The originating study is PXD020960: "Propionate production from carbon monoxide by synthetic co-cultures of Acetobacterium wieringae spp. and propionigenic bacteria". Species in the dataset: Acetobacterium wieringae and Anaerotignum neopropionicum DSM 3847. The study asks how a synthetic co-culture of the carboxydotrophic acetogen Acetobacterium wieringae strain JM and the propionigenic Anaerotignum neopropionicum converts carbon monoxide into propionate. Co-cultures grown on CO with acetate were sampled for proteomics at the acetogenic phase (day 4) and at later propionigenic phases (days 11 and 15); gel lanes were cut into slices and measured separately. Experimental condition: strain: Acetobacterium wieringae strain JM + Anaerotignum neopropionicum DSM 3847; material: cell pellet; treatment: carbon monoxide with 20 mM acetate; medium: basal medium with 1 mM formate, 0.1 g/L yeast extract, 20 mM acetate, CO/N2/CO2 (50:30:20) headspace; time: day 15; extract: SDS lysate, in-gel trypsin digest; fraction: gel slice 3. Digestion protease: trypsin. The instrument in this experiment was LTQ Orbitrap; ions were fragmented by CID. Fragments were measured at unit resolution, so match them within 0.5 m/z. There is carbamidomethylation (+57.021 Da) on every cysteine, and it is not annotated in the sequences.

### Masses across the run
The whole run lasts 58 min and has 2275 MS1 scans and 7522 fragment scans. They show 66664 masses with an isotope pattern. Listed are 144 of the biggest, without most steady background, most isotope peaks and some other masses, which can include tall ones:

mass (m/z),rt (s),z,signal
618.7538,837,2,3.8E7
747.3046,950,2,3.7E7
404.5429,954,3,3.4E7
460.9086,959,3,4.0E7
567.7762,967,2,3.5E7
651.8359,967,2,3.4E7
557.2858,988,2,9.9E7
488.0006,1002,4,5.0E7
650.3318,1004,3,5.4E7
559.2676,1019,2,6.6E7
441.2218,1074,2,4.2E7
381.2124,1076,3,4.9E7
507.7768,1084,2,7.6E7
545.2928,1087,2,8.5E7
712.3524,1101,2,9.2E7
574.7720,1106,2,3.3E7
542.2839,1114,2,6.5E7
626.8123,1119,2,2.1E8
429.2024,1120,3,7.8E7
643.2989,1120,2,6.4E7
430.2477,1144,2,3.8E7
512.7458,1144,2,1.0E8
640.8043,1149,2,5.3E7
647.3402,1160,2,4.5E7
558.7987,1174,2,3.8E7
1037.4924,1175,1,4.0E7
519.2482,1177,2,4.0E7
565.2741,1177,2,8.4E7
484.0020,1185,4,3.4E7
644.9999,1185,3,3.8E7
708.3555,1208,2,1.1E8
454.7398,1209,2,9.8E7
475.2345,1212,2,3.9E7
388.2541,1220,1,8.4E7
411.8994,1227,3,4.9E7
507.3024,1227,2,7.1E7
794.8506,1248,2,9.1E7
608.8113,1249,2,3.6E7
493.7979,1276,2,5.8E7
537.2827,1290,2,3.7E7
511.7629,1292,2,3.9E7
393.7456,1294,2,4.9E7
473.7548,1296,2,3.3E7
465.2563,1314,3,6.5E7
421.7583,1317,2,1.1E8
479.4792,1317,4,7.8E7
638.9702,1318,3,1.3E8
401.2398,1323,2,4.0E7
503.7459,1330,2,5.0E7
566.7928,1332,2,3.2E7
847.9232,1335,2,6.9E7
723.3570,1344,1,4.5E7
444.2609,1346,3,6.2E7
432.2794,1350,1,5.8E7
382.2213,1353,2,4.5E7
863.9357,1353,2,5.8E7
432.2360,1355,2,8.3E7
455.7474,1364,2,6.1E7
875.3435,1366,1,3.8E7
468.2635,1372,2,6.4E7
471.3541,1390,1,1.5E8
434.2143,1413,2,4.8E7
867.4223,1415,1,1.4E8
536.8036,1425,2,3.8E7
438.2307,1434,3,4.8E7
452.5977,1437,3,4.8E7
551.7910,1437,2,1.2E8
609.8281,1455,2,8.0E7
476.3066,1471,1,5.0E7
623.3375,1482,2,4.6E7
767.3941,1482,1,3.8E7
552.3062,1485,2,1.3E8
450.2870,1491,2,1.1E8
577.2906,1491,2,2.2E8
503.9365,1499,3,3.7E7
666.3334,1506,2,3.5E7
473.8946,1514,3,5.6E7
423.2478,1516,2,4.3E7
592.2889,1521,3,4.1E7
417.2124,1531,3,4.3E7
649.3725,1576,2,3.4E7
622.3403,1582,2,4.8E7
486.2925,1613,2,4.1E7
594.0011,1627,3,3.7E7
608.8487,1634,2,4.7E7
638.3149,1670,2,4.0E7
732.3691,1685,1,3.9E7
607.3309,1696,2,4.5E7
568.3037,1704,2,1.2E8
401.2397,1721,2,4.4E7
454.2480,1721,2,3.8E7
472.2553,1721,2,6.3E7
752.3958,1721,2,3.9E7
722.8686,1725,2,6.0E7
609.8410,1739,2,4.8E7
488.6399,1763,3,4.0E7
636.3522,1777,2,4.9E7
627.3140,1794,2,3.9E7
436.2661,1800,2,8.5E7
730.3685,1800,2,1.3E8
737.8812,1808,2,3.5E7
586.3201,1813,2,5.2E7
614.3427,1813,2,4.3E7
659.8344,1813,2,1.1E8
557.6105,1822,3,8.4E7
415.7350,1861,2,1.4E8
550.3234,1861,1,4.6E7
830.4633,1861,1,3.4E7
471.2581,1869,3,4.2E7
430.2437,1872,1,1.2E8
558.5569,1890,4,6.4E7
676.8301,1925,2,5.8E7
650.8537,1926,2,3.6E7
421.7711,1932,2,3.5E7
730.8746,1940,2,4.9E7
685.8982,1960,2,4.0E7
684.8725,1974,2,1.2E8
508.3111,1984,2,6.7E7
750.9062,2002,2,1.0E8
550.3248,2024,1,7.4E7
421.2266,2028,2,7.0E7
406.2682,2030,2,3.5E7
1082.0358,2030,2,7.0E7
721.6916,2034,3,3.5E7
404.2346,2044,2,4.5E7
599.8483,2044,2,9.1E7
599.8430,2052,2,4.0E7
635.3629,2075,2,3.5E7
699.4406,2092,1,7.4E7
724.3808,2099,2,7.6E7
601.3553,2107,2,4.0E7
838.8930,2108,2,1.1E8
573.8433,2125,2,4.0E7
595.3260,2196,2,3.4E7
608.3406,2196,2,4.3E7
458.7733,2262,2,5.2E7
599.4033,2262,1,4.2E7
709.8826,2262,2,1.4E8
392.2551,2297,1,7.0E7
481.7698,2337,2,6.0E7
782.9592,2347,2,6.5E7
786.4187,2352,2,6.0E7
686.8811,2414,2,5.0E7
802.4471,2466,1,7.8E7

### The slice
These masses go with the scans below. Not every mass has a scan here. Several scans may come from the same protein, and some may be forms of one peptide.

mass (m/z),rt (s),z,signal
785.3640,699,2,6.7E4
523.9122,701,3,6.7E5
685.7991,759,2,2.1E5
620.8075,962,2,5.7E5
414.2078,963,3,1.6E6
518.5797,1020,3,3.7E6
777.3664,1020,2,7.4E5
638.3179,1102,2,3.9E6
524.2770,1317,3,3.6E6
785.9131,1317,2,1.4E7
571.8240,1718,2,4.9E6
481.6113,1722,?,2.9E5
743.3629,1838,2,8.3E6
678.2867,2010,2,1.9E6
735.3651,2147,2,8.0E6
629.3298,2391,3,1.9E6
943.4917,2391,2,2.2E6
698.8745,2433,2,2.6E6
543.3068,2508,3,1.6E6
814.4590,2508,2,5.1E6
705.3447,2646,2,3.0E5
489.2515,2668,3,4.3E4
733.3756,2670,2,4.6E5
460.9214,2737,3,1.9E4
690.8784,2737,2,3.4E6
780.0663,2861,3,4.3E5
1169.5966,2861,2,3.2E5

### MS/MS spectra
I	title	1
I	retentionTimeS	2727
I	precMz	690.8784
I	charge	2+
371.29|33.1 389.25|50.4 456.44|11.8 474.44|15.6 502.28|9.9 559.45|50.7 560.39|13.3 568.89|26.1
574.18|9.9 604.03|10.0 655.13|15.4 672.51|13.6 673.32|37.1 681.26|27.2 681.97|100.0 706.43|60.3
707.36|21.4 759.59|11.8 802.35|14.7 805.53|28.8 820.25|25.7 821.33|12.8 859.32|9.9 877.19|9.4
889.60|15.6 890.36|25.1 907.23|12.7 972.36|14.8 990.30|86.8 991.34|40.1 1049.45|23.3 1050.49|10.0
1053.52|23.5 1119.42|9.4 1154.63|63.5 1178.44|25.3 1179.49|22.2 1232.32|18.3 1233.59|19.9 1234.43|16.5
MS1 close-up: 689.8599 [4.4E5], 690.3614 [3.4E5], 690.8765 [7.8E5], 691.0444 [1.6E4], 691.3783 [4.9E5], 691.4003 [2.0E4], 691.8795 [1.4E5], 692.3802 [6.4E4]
Matches:
- LLTYMDAVDLVK: 0.99
Protein: ABC transporter substrate-binding protein (FXB42_03250, A0A5D0WUP1, Acetobacterium wieringae)
Labelled peaks: 474.44 -> y4; 759.59 -> y7; 890.36 -> y8; 1053.52 -> y9; 1154.63 -> y10; 681.97 -> prec-H2O++

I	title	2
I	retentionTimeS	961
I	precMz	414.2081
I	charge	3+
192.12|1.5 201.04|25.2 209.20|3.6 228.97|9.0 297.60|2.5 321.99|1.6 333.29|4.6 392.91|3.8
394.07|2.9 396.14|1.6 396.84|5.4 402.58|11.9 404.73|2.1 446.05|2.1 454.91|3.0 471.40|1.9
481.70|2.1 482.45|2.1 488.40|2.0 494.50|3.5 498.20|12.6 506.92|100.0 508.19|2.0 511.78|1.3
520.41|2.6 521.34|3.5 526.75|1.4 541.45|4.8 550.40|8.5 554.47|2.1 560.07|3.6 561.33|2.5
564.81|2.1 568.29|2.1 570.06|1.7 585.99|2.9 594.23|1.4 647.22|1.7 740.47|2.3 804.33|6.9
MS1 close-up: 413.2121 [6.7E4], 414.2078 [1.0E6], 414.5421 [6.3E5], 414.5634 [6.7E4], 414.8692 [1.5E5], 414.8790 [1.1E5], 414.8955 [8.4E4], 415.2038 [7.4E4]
Matches:
- DIAHPINM(+15.99)GTR: 0.98
Protein: Putative septation protein SpoVG (spoVG, A0A1F2PNI1, Acetobacterium wieringae)
Labelled peaks: 333.29 -> y3; 594.23 -> y5; 297.60 -> y5++; 804.33 -> y7; 402.58 -> y7++; 506.92 -> y9++; 228.97 -> b2; 647.22 -> b6; 454.91 -> b8++; 201.04 -> a2; 498.20 -> y9-NH3++ or y9-H2O++

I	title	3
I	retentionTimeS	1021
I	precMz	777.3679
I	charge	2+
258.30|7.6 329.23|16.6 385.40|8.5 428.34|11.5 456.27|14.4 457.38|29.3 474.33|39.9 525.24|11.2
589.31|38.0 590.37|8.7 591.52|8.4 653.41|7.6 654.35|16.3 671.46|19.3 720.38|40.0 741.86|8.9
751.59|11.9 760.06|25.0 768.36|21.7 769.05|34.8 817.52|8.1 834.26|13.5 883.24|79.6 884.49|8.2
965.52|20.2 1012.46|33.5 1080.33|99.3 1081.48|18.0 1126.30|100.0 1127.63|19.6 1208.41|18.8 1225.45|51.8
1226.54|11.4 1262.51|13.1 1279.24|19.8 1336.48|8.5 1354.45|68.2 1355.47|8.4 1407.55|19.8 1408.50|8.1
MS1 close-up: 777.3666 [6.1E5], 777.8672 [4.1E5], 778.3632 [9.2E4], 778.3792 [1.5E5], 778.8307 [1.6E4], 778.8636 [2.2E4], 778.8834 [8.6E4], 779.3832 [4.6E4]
Matches:
- AKEVNEYMDQAQK: 0.99
Protein: ABC transporter substrate-binding protein (FXB42_03250, A0A5D0WUP1, Acetobacterium wieringae)
Labelled peaks: 474.33 -> y4; 589.31 -> y5; 720.38 -> y6; 883.24 -> y7; 1012.46 -> y8; 1126.30 -> y9; 1225.45 -> y10; 1354.45 -> y11; 741.86 -> y12++; 329.23 -> b3; 428.34 -> b4; 671.46 -> b6; 834.26 -> b7; 965.52 -> b8; 1080.33 -> b9; 1208.41 -> b10; 1279.24 -> b11; 1407.55 -> b12; 258.30 -> y2-NH3; 456.27 -> y4-H2O; 1336.48 -> y11-H2O; 525.24 -> b5-NH3; 653.41 -> b6-H2O; 654.35 -> b6-NH3; 1262.51 -> b11-NH3; 768.36 -> prec-H2O++; 590.37 -> y5 iso1; 1081.48 -> b9 iso1; 1226.54 -> y10 iso1; 1355.47 -> y11 iso1; 1408.50 -> b12 iso1

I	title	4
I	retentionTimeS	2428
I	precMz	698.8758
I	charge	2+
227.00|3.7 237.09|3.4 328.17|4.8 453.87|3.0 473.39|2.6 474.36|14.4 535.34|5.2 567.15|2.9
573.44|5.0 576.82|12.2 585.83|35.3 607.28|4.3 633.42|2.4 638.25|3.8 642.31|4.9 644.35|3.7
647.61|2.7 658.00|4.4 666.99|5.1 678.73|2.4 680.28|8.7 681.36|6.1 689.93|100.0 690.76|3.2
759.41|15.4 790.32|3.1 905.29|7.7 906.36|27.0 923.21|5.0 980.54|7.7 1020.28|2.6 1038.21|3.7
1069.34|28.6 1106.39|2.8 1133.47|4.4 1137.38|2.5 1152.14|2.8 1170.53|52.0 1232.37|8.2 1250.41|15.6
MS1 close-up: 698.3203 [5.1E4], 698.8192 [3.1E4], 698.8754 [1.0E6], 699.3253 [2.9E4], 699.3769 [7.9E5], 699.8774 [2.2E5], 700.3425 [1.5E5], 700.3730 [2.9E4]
Against scan 1, this peptide measures about 15.99 Da heavier. Shared peaks include scan 1's y4 and y7. Moved by the same mass: that scan's y8 to 906.36, y9 to 1069.34, y10 to 1170.53.
Matches:
- LLTYM(+15.99)DAVDLVK: 0.99
Protein: ABC transporter substrate-binding protein (FXB42_03250, A0A5D0WUP1, Acetobacterium wieringae)
Labelled peaks: 474.36 -> y4; 573.44 -> y5; 644.35 -> y6; 759.41 -> y7; 906.36 -> y8; 453.87 -> y8++; 1069.34 -> y9; 535.34 -> y9++; 1170.53 -> y10; 585.83 -> y10++; 642.31 -> y11++; 227.00 -> b2; 328.17 -> b3; 638.25 -> b5; 923.21 -> b8; 1250.41 -> b11; 576.82 -> y10-H2O++; 473.39 -> b4-H2O; 905.29 -> b8-H2O; 1020.28 -> b9-H2O; 1133.47 -> b10-H2O; 1232.37 -> b11-H2O; 689.93 -> prec-H2O++

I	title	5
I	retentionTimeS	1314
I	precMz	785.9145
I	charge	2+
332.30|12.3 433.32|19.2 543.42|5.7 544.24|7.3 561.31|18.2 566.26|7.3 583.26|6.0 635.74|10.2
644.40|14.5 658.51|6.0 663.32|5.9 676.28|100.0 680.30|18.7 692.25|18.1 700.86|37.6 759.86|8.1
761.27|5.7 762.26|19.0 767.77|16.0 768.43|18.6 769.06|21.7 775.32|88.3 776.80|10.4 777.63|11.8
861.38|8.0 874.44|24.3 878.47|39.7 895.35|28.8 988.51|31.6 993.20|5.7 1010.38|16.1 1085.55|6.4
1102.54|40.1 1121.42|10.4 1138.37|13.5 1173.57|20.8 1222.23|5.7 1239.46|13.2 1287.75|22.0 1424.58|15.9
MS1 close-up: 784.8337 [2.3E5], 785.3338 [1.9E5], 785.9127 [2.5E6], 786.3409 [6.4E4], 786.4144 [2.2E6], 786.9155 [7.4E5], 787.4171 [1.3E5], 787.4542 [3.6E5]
Matches:
- VAINANNVVDQTGQK: 0.99
Protein: ABC transporter substrate-binding protein (FXB42_03250, A0A5D0WUP1, Acetobacterium wieringae)
Labelled peaks: 332.30 -> y3; 433.32 -> y4; 561.31 -> y5; 676.28 -> y6; 775.32 -> y7; 874.44 -> y8; 988.51 -> y9; 1102.54 -> y10; 1173.57 -> y11; 1287.75 -> y12; 644.40 -> y12++; 700.86 -> y13++; 583.26 -> b6; 895.35 -> b9; 1010.38 -> b10; 1138.37 -> b11; 1239.46 -> b12; 1424.58 -> b14; 544.24 -> y5-NH3; 658.51 -> y6-H2O; 1085.55 -> y10-NH3; 566.26 -> b6-NH3; 680.30 -> b7-NH3; 878.47 -> b9-NH3; 1121.42 -> b11-NH3; 768.43 -> a8; 776.80 -> prec-H2O++

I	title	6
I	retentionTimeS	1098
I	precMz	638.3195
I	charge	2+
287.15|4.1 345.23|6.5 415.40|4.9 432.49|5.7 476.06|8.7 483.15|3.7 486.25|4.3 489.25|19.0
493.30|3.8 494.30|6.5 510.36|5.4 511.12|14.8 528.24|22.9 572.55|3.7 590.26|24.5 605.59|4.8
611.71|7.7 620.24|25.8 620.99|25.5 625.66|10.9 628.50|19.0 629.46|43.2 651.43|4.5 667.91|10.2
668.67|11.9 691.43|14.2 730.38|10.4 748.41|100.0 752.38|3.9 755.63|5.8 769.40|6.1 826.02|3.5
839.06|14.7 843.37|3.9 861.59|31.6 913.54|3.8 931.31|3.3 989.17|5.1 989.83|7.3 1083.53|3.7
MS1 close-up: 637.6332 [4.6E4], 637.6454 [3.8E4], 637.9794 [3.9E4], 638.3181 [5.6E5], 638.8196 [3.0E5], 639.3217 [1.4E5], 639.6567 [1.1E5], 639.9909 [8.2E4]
Matches:
- NGDQLGTTGSGLR: 0.99
Protein: Ig domain-containing protein (FXB42_10675, A0A5D0WKE1, Acetobacterium wieringae)
Labelled peaks: 345.23 -> y3; 489.25 -> y5; 590.26 -> y6; 691.43 -> y7; 748.41 -> y8; 861.59 -> y9; 287.15 -> b3; 528.24 -> b5; 931.31 -> b10; 730.38 -> y8-H2O; 510.36 -> b5-H2O; 511.12 -> b5-NH3; 769.40 -> b8-H2O; 913.54 -> b10-H2O; 1083.53 -> b12-H2O; 629.46 -> prec-H2O++

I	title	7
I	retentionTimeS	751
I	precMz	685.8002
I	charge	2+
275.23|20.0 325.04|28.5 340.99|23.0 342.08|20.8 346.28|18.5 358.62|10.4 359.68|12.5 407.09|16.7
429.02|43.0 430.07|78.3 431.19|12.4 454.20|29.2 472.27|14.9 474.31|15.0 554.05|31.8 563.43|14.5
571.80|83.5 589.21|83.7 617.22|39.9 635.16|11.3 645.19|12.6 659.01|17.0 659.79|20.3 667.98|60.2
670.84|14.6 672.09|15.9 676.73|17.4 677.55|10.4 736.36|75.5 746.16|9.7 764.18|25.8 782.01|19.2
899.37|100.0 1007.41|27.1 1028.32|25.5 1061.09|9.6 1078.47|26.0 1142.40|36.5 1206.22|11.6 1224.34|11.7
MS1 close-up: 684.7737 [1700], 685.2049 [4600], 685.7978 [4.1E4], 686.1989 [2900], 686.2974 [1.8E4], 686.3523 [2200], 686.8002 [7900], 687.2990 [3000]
Compared with scan 3, the neutral mass is about 183.14 Da lighter. Shared peaks include scan 3's y4 and y5. Shifted by that mass: scan 3's b8 to 782.01 (b6 here), b12 to 1224.34 (b10 here).
Matches:
- EVNEYM(+15.99)DQAQK: 0.99
Protein: ABC transporter substrate-binding protein (FXB42_03250, A0A5D0WUP1, Acetobacterium wieringae)
Labelled peaks: 275.23 -> y2; 346.28 -> y3; 474.31 -> y4; 589.21 -> y5; 736.36 -> y6; 899.37 -> y7; 1028.32 -> y8; 1142.40 -> y9; 571.80 -> y9++; 472.27 -> b4; 635.16 -> b5; 782.01 -> b6; 1224.34 -> b10; 325.04 -> b3-H2O; 454.20 -> b4-H2O; 617.22 -> b5-H2O; 764.18 -> b6-H2O; 1007.41 -> b8-H2O; 1078.47 -> b9-H2O; 676.73 -> prec-H2O++

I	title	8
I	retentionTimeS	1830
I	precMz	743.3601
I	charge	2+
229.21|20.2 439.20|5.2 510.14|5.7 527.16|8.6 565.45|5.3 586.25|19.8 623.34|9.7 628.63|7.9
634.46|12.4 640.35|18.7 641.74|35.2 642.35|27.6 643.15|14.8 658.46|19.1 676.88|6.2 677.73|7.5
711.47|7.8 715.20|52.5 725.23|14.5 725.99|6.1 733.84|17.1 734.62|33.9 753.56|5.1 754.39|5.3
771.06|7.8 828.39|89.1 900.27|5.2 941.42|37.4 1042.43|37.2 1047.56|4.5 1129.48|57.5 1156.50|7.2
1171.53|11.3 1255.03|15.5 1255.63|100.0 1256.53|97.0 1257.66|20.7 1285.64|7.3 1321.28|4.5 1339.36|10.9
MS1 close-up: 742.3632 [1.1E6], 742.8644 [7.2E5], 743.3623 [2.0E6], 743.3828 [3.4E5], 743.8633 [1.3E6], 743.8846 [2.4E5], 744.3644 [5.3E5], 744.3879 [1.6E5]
Matches:
- ISNETIIEM(+15.99)YEK: 0.99
Protein: Acetoin:2,6-dichlorophenolindophenol oxidoreductase subunit alpha (acoA_2, A0A1F2PKN0, Acetobacterium wieringae)
Labelled peaks: 439.20 -> y3; 586.25 -> y4; 715.20 -> y5; 828.39 -> y6; 941.42 -> y7; 1042.43 -> y8; 1171.53 -> y9; 1285.64 -> y10; 658.46 -> b6; 1047.56 -> b9; 634.46 -> y10-H2O++; 677.73 -> y11-H2O++; 527.16 -> b5-H2O; 640.35 -> b6-H2O; 753.56 -> b7-H2O; 754.39 -> b7-NH3; 734.62 -> prec-H2O++

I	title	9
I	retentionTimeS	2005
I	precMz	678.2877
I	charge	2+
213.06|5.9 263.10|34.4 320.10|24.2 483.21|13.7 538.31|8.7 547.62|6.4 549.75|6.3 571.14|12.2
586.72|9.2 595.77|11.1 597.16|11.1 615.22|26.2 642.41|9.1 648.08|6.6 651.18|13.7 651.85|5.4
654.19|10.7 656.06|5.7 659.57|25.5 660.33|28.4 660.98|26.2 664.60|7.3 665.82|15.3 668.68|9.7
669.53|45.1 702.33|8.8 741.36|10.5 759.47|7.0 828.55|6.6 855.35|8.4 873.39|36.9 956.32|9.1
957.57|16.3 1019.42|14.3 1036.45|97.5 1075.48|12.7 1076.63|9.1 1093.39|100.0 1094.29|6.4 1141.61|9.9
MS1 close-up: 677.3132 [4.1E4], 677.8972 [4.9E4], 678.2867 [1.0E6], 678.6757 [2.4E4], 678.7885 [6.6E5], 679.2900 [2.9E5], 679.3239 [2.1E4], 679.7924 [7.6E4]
Matches:
- HGFDGTSGNYGPF: 0.99
Protein: ABC transporter substrate-binding protein (FXB42_03250, A0A5D0WUP1, Acetobacterium wieringae)
Labelled peaks: 263.10 -> y2; 320.10 -> y3; 483.21 -> y4; 654.19 -> y6; 741.36 -> y7; 615.22 -> b6; 702.33 -> b7; 873.39 -> b9; 1036.45 -> b10; 1093.39 -> b11; 595.77 -> b12++; 855.35 -> b9-H2O; 1019.42 -> b10-NH3; 1075.48 -> b11-H2O; 597.16 -> y5 or b6-H2O; 669.53 -> prec-H2O++; 1076.63 -> b11-H2O iso1; 1094.29 -> b11 iso1

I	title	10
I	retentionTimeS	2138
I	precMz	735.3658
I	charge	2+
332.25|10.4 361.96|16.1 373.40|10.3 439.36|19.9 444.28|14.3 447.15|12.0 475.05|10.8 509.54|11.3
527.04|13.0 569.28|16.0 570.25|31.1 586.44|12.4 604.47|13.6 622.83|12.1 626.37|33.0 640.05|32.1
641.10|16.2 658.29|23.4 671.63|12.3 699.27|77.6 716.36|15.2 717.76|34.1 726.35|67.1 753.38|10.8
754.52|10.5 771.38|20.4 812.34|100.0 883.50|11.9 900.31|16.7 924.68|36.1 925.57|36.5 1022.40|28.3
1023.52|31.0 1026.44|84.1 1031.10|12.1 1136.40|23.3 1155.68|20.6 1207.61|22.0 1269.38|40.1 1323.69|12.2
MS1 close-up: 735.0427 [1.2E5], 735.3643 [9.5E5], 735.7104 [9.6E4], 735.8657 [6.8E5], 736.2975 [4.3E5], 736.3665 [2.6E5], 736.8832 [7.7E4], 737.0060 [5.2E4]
Compared with scan 8, this peptide measures about 15.99 Da lighter. Shared peaks include that scan's b6 and y3. Moved by the same mass: scan 8's y4 to 570.25, y5 to 699.27, y6 to 812.34, y7 to 925.57, y8 to 1026.44.
Matches:
- ISNETIIEMYEK: 0.99
Protein: Acetoin:2,6-dichlorophenolindophenol oxidoreductase subunit alpha (acoA_2, A0A1F2PKN0, Acetobacterium wieringae)
Labelled peaks: 439.36 -> y3; 570.25 -> y4; 699.27 -> y5; 812.34 -> y6; 925.57 -> y7; 1026.44 -> y8; 1155.68 -> y9; 1269.38 -> y10; 444.28 -> b4; 658.29 -> b6; 771.38 -> b7; 900.31 -> b8; 1323.69 -> b11; 569.28 -> y9-H2O++; 527.04 -> b5-H2O; 753.38 -> b7-H2O; 883.50 -> b8-NH3; 726.35 -> prec-H2O++

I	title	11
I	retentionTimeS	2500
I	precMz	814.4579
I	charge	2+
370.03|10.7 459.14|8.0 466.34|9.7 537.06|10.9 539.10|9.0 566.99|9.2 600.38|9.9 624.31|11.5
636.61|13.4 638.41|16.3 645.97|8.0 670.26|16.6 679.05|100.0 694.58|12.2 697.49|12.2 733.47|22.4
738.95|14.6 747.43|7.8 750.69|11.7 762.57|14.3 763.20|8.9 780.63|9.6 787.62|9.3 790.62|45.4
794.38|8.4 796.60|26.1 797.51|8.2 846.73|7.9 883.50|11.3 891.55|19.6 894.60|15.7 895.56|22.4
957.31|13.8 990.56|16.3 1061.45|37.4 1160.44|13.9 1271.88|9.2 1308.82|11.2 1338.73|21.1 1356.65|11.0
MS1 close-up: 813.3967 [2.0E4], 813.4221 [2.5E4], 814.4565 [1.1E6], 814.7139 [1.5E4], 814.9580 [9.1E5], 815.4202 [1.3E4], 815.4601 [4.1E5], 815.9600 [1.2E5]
Matches:
- TGIPVVAVASPGLFDGK: 0.99
Protein: ABC transporter substrate-binding protein (FXB42_03250, A0A5D0WUP1, Acetobacterium wieringae)
Labelled peaks: 466.34 -> y4; 636.61 -> y6; 733.47 -> y7; 891.55 -> y9; 990.56 -> y10; 1061.45 -> y11; 1160.44 -> y12; 1356.65 -> y14; 679.05 -> y14++; 638.41 -> b7; 895.56 -> b10; 1338.73 -> y14-H2O; 790.62 -> b9-H2O

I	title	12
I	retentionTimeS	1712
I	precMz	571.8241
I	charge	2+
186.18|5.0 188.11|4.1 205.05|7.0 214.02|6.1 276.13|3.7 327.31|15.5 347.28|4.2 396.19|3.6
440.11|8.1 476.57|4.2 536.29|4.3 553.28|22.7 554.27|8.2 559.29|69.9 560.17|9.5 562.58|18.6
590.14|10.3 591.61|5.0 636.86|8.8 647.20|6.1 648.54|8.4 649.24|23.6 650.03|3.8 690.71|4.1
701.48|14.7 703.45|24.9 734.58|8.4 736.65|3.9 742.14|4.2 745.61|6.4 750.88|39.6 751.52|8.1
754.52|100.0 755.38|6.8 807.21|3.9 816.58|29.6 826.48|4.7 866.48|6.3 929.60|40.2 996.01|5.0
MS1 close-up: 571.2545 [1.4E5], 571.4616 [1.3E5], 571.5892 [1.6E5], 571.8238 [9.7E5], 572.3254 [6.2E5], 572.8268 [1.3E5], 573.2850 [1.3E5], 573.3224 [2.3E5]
Matches:
- NVLLIDQEAK: 0.99
Protein: Ig domain-containing protein (FXB42_10675, A0A5D0WKE1, Acetobacterium wieringae)
Labelled peaks: 347.28 -> y3; 590.14 -> y5; 703.45 -> y6; 816.58 -> y7; 929.60 -> y8; 214.02 -> b2; 327.31 -> b3; 440.11 -> b4; 553.28 -> b5; 536.29 -> b5-NH3; 186.18 -> a2; 562.58 -> prec-H2O++; 554.27 -> b5 iso1

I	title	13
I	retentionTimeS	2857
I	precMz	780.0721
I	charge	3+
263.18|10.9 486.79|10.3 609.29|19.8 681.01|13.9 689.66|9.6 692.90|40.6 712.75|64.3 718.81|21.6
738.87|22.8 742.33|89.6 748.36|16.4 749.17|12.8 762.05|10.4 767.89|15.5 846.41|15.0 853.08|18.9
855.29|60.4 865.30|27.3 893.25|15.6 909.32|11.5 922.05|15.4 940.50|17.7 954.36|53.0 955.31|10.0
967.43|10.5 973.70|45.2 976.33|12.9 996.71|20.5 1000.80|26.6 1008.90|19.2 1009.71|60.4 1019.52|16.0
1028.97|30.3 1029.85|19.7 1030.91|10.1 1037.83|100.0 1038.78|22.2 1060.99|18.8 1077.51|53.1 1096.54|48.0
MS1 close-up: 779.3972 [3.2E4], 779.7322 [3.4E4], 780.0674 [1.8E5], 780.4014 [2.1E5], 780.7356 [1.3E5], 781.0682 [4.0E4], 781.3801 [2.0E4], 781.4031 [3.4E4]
Matches:
- LAPDVIFVVSDYTQSDELQAK: 0.90
Protein: ABC transporter substrate-binding protein (FXB42_03250, A0A5D0WUP1, Acetobacterium wieringae)
Labelled peaks: 1019.52 -> y9; 692.90 -> y12++; 742.33 -> y13++; 865.30 -> y15++; 922.05 -> y16++; 1028.97 -> y18++; 1077.51 -> y19++; 609.29 -> b6; 855.29 -> b8; 954.36 -> b9; 940.50 -> b17++; 996.71 -> b18++; 1060.99 -> b19++; 1096.54 -> b20++; 955.31 -> b9 iso1

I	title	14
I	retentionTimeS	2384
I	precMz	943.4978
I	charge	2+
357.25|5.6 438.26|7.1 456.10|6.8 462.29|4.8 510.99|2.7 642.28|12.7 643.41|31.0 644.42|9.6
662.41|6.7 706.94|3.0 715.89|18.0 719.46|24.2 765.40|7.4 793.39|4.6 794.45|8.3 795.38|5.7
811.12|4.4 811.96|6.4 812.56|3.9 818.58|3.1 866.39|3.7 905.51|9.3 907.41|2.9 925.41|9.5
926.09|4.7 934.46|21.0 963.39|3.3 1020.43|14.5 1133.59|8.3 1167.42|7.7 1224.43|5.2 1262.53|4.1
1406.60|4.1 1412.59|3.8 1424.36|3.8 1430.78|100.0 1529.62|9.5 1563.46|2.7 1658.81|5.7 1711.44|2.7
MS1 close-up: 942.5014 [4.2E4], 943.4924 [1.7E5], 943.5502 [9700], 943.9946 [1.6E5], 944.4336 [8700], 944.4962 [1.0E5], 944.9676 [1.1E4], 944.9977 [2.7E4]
Matches:
- QVEVPAEIDSVGSLGVMR: 0.90
Protein: ABC transporter substrate-binding protein (FXB42_03250, A0A5D0WUP1, Acetobacterium wieringae)
Labelled peaks: 462.29 -> y4; 662.41 -> y6; 719.46 -> y7; 818.58 -> y8; 905.51 -> y9; 1020.43 -> y10; 510.99 -> y10++; 1133.59 -> y11; 1262.53 -> y12; 1430.78 -> y14; 715.89 -> y14++; 1529.62 -> y15; 765.40 -> y15++; 1658.81 -> y16; 357.25 -> b3; 456.10 -> b4; 866.39 -> b8; 1167.42 -> b11; 1224.43 -> b12; 1412.59 -> y14-H2O; 706.94 -> y14-H2O++; 438.26 -> b4-H2O; 963.39 -> b9-H2O; 1406.60 -> b14-H2O; 934.46 -> prec-H2O++

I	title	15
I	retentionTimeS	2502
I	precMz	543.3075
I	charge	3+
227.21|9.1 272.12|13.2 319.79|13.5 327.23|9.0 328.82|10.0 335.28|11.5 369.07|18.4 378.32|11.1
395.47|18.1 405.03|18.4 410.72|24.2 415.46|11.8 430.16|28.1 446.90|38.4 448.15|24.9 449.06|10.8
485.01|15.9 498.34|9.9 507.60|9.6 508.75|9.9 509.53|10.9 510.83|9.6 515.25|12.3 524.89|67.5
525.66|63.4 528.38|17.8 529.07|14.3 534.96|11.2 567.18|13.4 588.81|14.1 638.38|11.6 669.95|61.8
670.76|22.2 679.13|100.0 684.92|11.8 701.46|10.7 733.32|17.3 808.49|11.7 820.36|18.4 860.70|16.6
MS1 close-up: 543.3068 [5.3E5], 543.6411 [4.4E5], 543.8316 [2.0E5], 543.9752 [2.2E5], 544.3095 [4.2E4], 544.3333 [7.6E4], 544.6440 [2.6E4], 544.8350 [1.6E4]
Same neutral mass as scan 11, in a different charge state and at about the same time. Shared peaks include scan 11's b7, y7 and y14++.
Matches:
- TGIPVVAVASPGLFDGK: 0.90
Protein: ABC transporter substrate-binding protein (FXB42_03250, A0A5D0WUP1, Acetobacterium wieringae)
Labelled peaks: 733.32 -> y7; 820.36 -> y8; 410.72 -> y8++; 679.13 -> y14++; 272.12 -> b3; 638.38 -> b7; 808.49 -> b9; 405.03 -> b9++; 669.95 -> y14-H2O++; 369.07 -> b4 or b8++; 448.15 -> y4-H2O or b10++

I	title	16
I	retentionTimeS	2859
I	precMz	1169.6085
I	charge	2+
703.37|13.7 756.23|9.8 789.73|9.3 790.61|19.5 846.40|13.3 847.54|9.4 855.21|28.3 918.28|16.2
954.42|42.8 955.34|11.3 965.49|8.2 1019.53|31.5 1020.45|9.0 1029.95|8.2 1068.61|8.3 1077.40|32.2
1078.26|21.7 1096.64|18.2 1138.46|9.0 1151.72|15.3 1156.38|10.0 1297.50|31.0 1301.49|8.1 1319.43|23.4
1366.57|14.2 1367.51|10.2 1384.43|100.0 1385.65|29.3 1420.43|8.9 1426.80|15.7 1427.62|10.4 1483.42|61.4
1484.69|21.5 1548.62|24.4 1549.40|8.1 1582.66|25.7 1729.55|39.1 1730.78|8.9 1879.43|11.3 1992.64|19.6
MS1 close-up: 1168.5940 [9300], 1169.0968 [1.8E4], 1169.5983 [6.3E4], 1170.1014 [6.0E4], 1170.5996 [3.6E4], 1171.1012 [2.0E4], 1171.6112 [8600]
Same neutral mass as scan 13, in a different charge state and at about the same time. Recurring here: scan 13's b8, b9, y9 and y19++.
Matches:
- LAPDVIFVVSDYTQSDELQAK: 0.90
Protein: ABC transporter substrate-binding protein (FXB42_03250, A0A5D0WUP1, Acetobacterium wieringae)
Labelled peaks: 703.37 -> y6; 918.28 -> y8; 1019.53 -> y9; 1297.50 -> y11; 1384.43 -> y12; 1483.42 -> y13; 1582.66 -> y14; 1729.55 -> y15; 1077.40 -> y19++; 756.23 -> b7; 855.21 -> b8; 954.42 -> b9; 1156.38 -> b11; 1319.43 -> b12; 1420.43 -> b13; 1548.62 -> b14; 1992.64 -> b18; 1068.61 -> y19-H2O++; 1138.46 -> b11-H2O; 1301.49 -> b12-H2O; 955.34 -> b9 iso1; 1020.45 -> y9 iso1

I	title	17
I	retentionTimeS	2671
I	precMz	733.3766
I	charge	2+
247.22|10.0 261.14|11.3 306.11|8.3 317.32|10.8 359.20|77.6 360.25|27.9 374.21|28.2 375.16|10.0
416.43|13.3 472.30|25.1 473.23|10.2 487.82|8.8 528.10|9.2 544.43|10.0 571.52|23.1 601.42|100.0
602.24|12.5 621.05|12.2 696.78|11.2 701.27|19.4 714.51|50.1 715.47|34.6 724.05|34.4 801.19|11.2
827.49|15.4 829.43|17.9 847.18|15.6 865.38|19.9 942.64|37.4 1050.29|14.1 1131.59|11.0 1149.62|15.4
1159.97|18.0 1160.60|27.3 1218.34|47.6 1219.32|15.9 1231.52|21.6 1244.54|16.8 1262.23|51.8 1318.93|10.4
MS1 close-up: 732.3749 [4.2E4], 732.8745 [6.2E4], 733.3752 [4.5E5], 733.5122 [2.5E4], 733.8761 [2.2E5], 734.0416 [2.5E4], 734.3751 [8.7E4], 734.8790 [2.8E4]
Matches:
- M(+15.99)SASMDLIGQVLGK: 0.99
Protein: ABC transporter substrate-binding protein (FXB42_03250, A0A5D0WUP1, Acetobacterium wieringae)
Labelled peaks: 317.32 -> y3; 416.43 -> y4; 544.43 -> y5; 601.42 -> y6; 714.51 -> y7; 827.49 -> y8; 942.64 -> y9; 1160.60 -> y11; 1231.52 -> y12; 1318.93 -> y13; 306.11 -> b3; 865.38 -> b8; 1050.29 -> b10; 1149.62 -> b11; 621.05 -> b6-H2O; 1131.59 -> b11-H2O; 1244.54 -> b12-H2O; 724.05 -> prec-H2O++; 602.24 -> y6 iso1

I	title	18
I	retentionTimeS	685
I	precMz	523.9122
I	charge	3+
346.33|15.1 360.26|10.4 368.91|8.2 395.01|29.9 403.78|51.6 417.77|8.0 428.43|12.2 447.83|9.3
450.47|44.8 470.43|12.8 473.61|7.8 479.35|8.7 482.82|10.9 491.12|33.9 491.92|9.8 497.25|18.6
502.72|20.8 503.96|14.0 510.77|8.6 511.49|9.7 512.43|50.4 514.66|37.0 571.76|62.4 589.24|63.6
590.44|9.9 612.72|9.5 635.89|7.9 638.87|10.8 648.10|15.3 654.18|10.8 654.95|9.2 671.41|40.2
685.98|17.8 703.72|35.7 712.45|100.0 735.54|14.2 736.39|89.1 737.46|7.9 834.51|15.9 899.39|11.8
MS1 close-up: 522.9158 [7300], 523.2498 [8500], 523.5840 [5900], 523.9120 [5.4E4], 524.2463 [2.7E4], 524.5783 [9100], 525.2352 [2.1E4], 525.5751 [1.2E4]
Relative to scan 3, the neutral mass is about 15.99 Da heavier. The peaks in common include that scan's b4, b6, b7 and y5. Moved by the same mass: that scan's y6 to 736.39, y7 to 899.39.
Matches:
- AKEVNEYM(+15.99)DQAQK: 0.99
Protein: ABC transporter substrate-binding protein (FXB42_03250, A0A5D0WUP1, Acetobacterium wieringae)
Labelled peaks: 346.33 -> y3; 589.24 -> y5; 736.39 -> y6; 368.91 -> y6++; 899.39 -> y7; 450.47 -> y7++; 514.66 -> y8++; 571.76 -> y9++; 685.98 -> y11++; 428.43 -> b4; 671.41 -> b6; 834.51 -> b7; 417.77 -> b7++; 491.12 -> b8++; 712.45 -> b12++; 737.46 -> y6 iso1

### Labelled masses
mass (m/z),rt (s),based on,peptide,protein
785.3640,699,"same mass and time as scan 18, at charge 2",AKEVNEYM(+15.99)DQAQK,ABC transporter substrate-binding protein (A0A5D0WUP1)
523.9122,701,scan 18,AKEVNEYM(+15.99)DQAQK,ABC transporter substrate-binding protein (A0A5D0WUP1)
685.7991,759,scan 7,EVNEYM(+15.99)DQAQK,ABC transporter substrate-binding protein (A0A5D0WUP1)
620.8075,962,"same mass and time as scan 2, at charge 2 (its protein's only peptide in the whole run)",DIAHPINM(+15.99)GTR,spoVG (rests on one peptide)
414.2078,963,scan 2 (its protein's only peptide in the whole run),DIAHPINM(+15.99)GTR,spoVG (rests on one peptide)
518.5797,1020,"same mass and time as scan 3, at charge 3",AKEVNEYMDQAQK,ABC transporter substrate-binding protein (A0A5D0WUP1)
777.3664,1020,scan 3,AKEVNEYMDQAQK,ABC transporter substrate-binding protein (A0A5D0WUP1)
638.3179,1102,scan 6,NGDQLGTTGSGLR,Ig domain-containing protein (A0A5D0WKE1)
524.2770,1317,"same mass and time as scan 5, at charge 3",VAINANNVVDQTGQK,ABC transporter substrate-binding protein (A0A5D0WUP1)
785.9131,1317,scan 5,VAINANNVVDQTGQK,ABC transporter substrate-binding protein (A0A5D0WUP1)
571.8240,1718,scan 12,NVLLIDQEAK,Ig domain-containing protein (A0A5D0WKE1)
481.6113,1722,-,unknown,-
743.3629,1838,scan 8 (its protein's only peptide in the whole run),ISNETIIEM(+15.99)YEK,"Acetoin:2,6-dichlorophenolindophenol oxidoreductase subunit alpha (A0A1F2PKN0) (rests on one peptide)"
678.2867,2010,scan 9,HGFDGTSGNYGPF,ABC transporter substrate-binding protein (A0A5D0WUP1)
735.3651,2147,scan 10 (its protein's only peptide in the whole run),ISNETIIEMYEK,"Acetoin:2,6-dichlorophenolindophenol oxidoreductase subunit alpha (A0A1F2PKN0) (rests on one peptide)"
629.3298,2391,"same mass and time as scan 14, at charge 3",QVEVPAEIDSVGSLGVMR,ABC transporter substrate-binding protein (A0A5D0WUP1)
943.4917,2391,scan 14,QVEVPAEIDSVGSLGVMR,ABC transporter substrate-binding protein (A0A5D0WUP1)
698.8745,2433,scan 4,LLTYM(+15.99)DAVDLVK,ABC transporter substrate-binding protein (A0A5D0WUP1)
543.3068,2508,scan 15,TGIPVVAVASPGLFDGK,ABC transporter substrate-binding protein (A0A5D0WUP1)
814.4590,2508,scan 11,TGIPVVAVASPGLFDGK,ABC transporter substrate-binding protein (A0A5D0WUP1)
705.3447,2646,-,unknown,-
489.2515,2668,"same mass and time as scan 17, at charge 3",M(+15.99)SASMDLIGQVLGK,ABC transporter substrate-binding protein (A0A5D0WUP1)
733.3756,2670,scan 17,M(+15.99)SASMDLIGQVLGK,ABC transporter substrate-binding protein (A0A5D0WUP1)
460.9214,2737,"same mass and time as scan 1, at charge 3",LLTYMDAVDLVK,ABC transporter substrate-binding protein (A0A5D0WUP1)
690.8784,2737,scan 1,LLTYMDAVDLVK,ABC transporter substrate-binding protein (A0A5D0WUP1)
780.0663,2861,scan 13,LAPDVIFVVSDYTQSDELQAK,ABC transporter substrate-binding protein (A0A5D0WUP1)
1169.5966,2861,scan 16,LAPDVIFVVSDYTQSDELQAK,ABC transporter substrate-binding protein (A0A5D0WUP1)

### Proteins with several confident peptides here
- Scans 1, 3, 4, 5, 7, 9, 11, 13, 14, 15, 16, 17 and 18: 9 peptides of ABC transporter substrate-binding protein (FXB42_03250, A0A5D0WUP1, Acetobacterium wieringae). These scans cover residues 44-73, 119-170, 174-186 and 214-241 of its 362 residues.
- Scans 6 and 12: 2 peptides of Ig domain-containing protein (FXB42_10675, A0A5D0WKE1, Acetobacterium wieringae). These scans cover residues 158-170 and 230-239 of its 308 residues.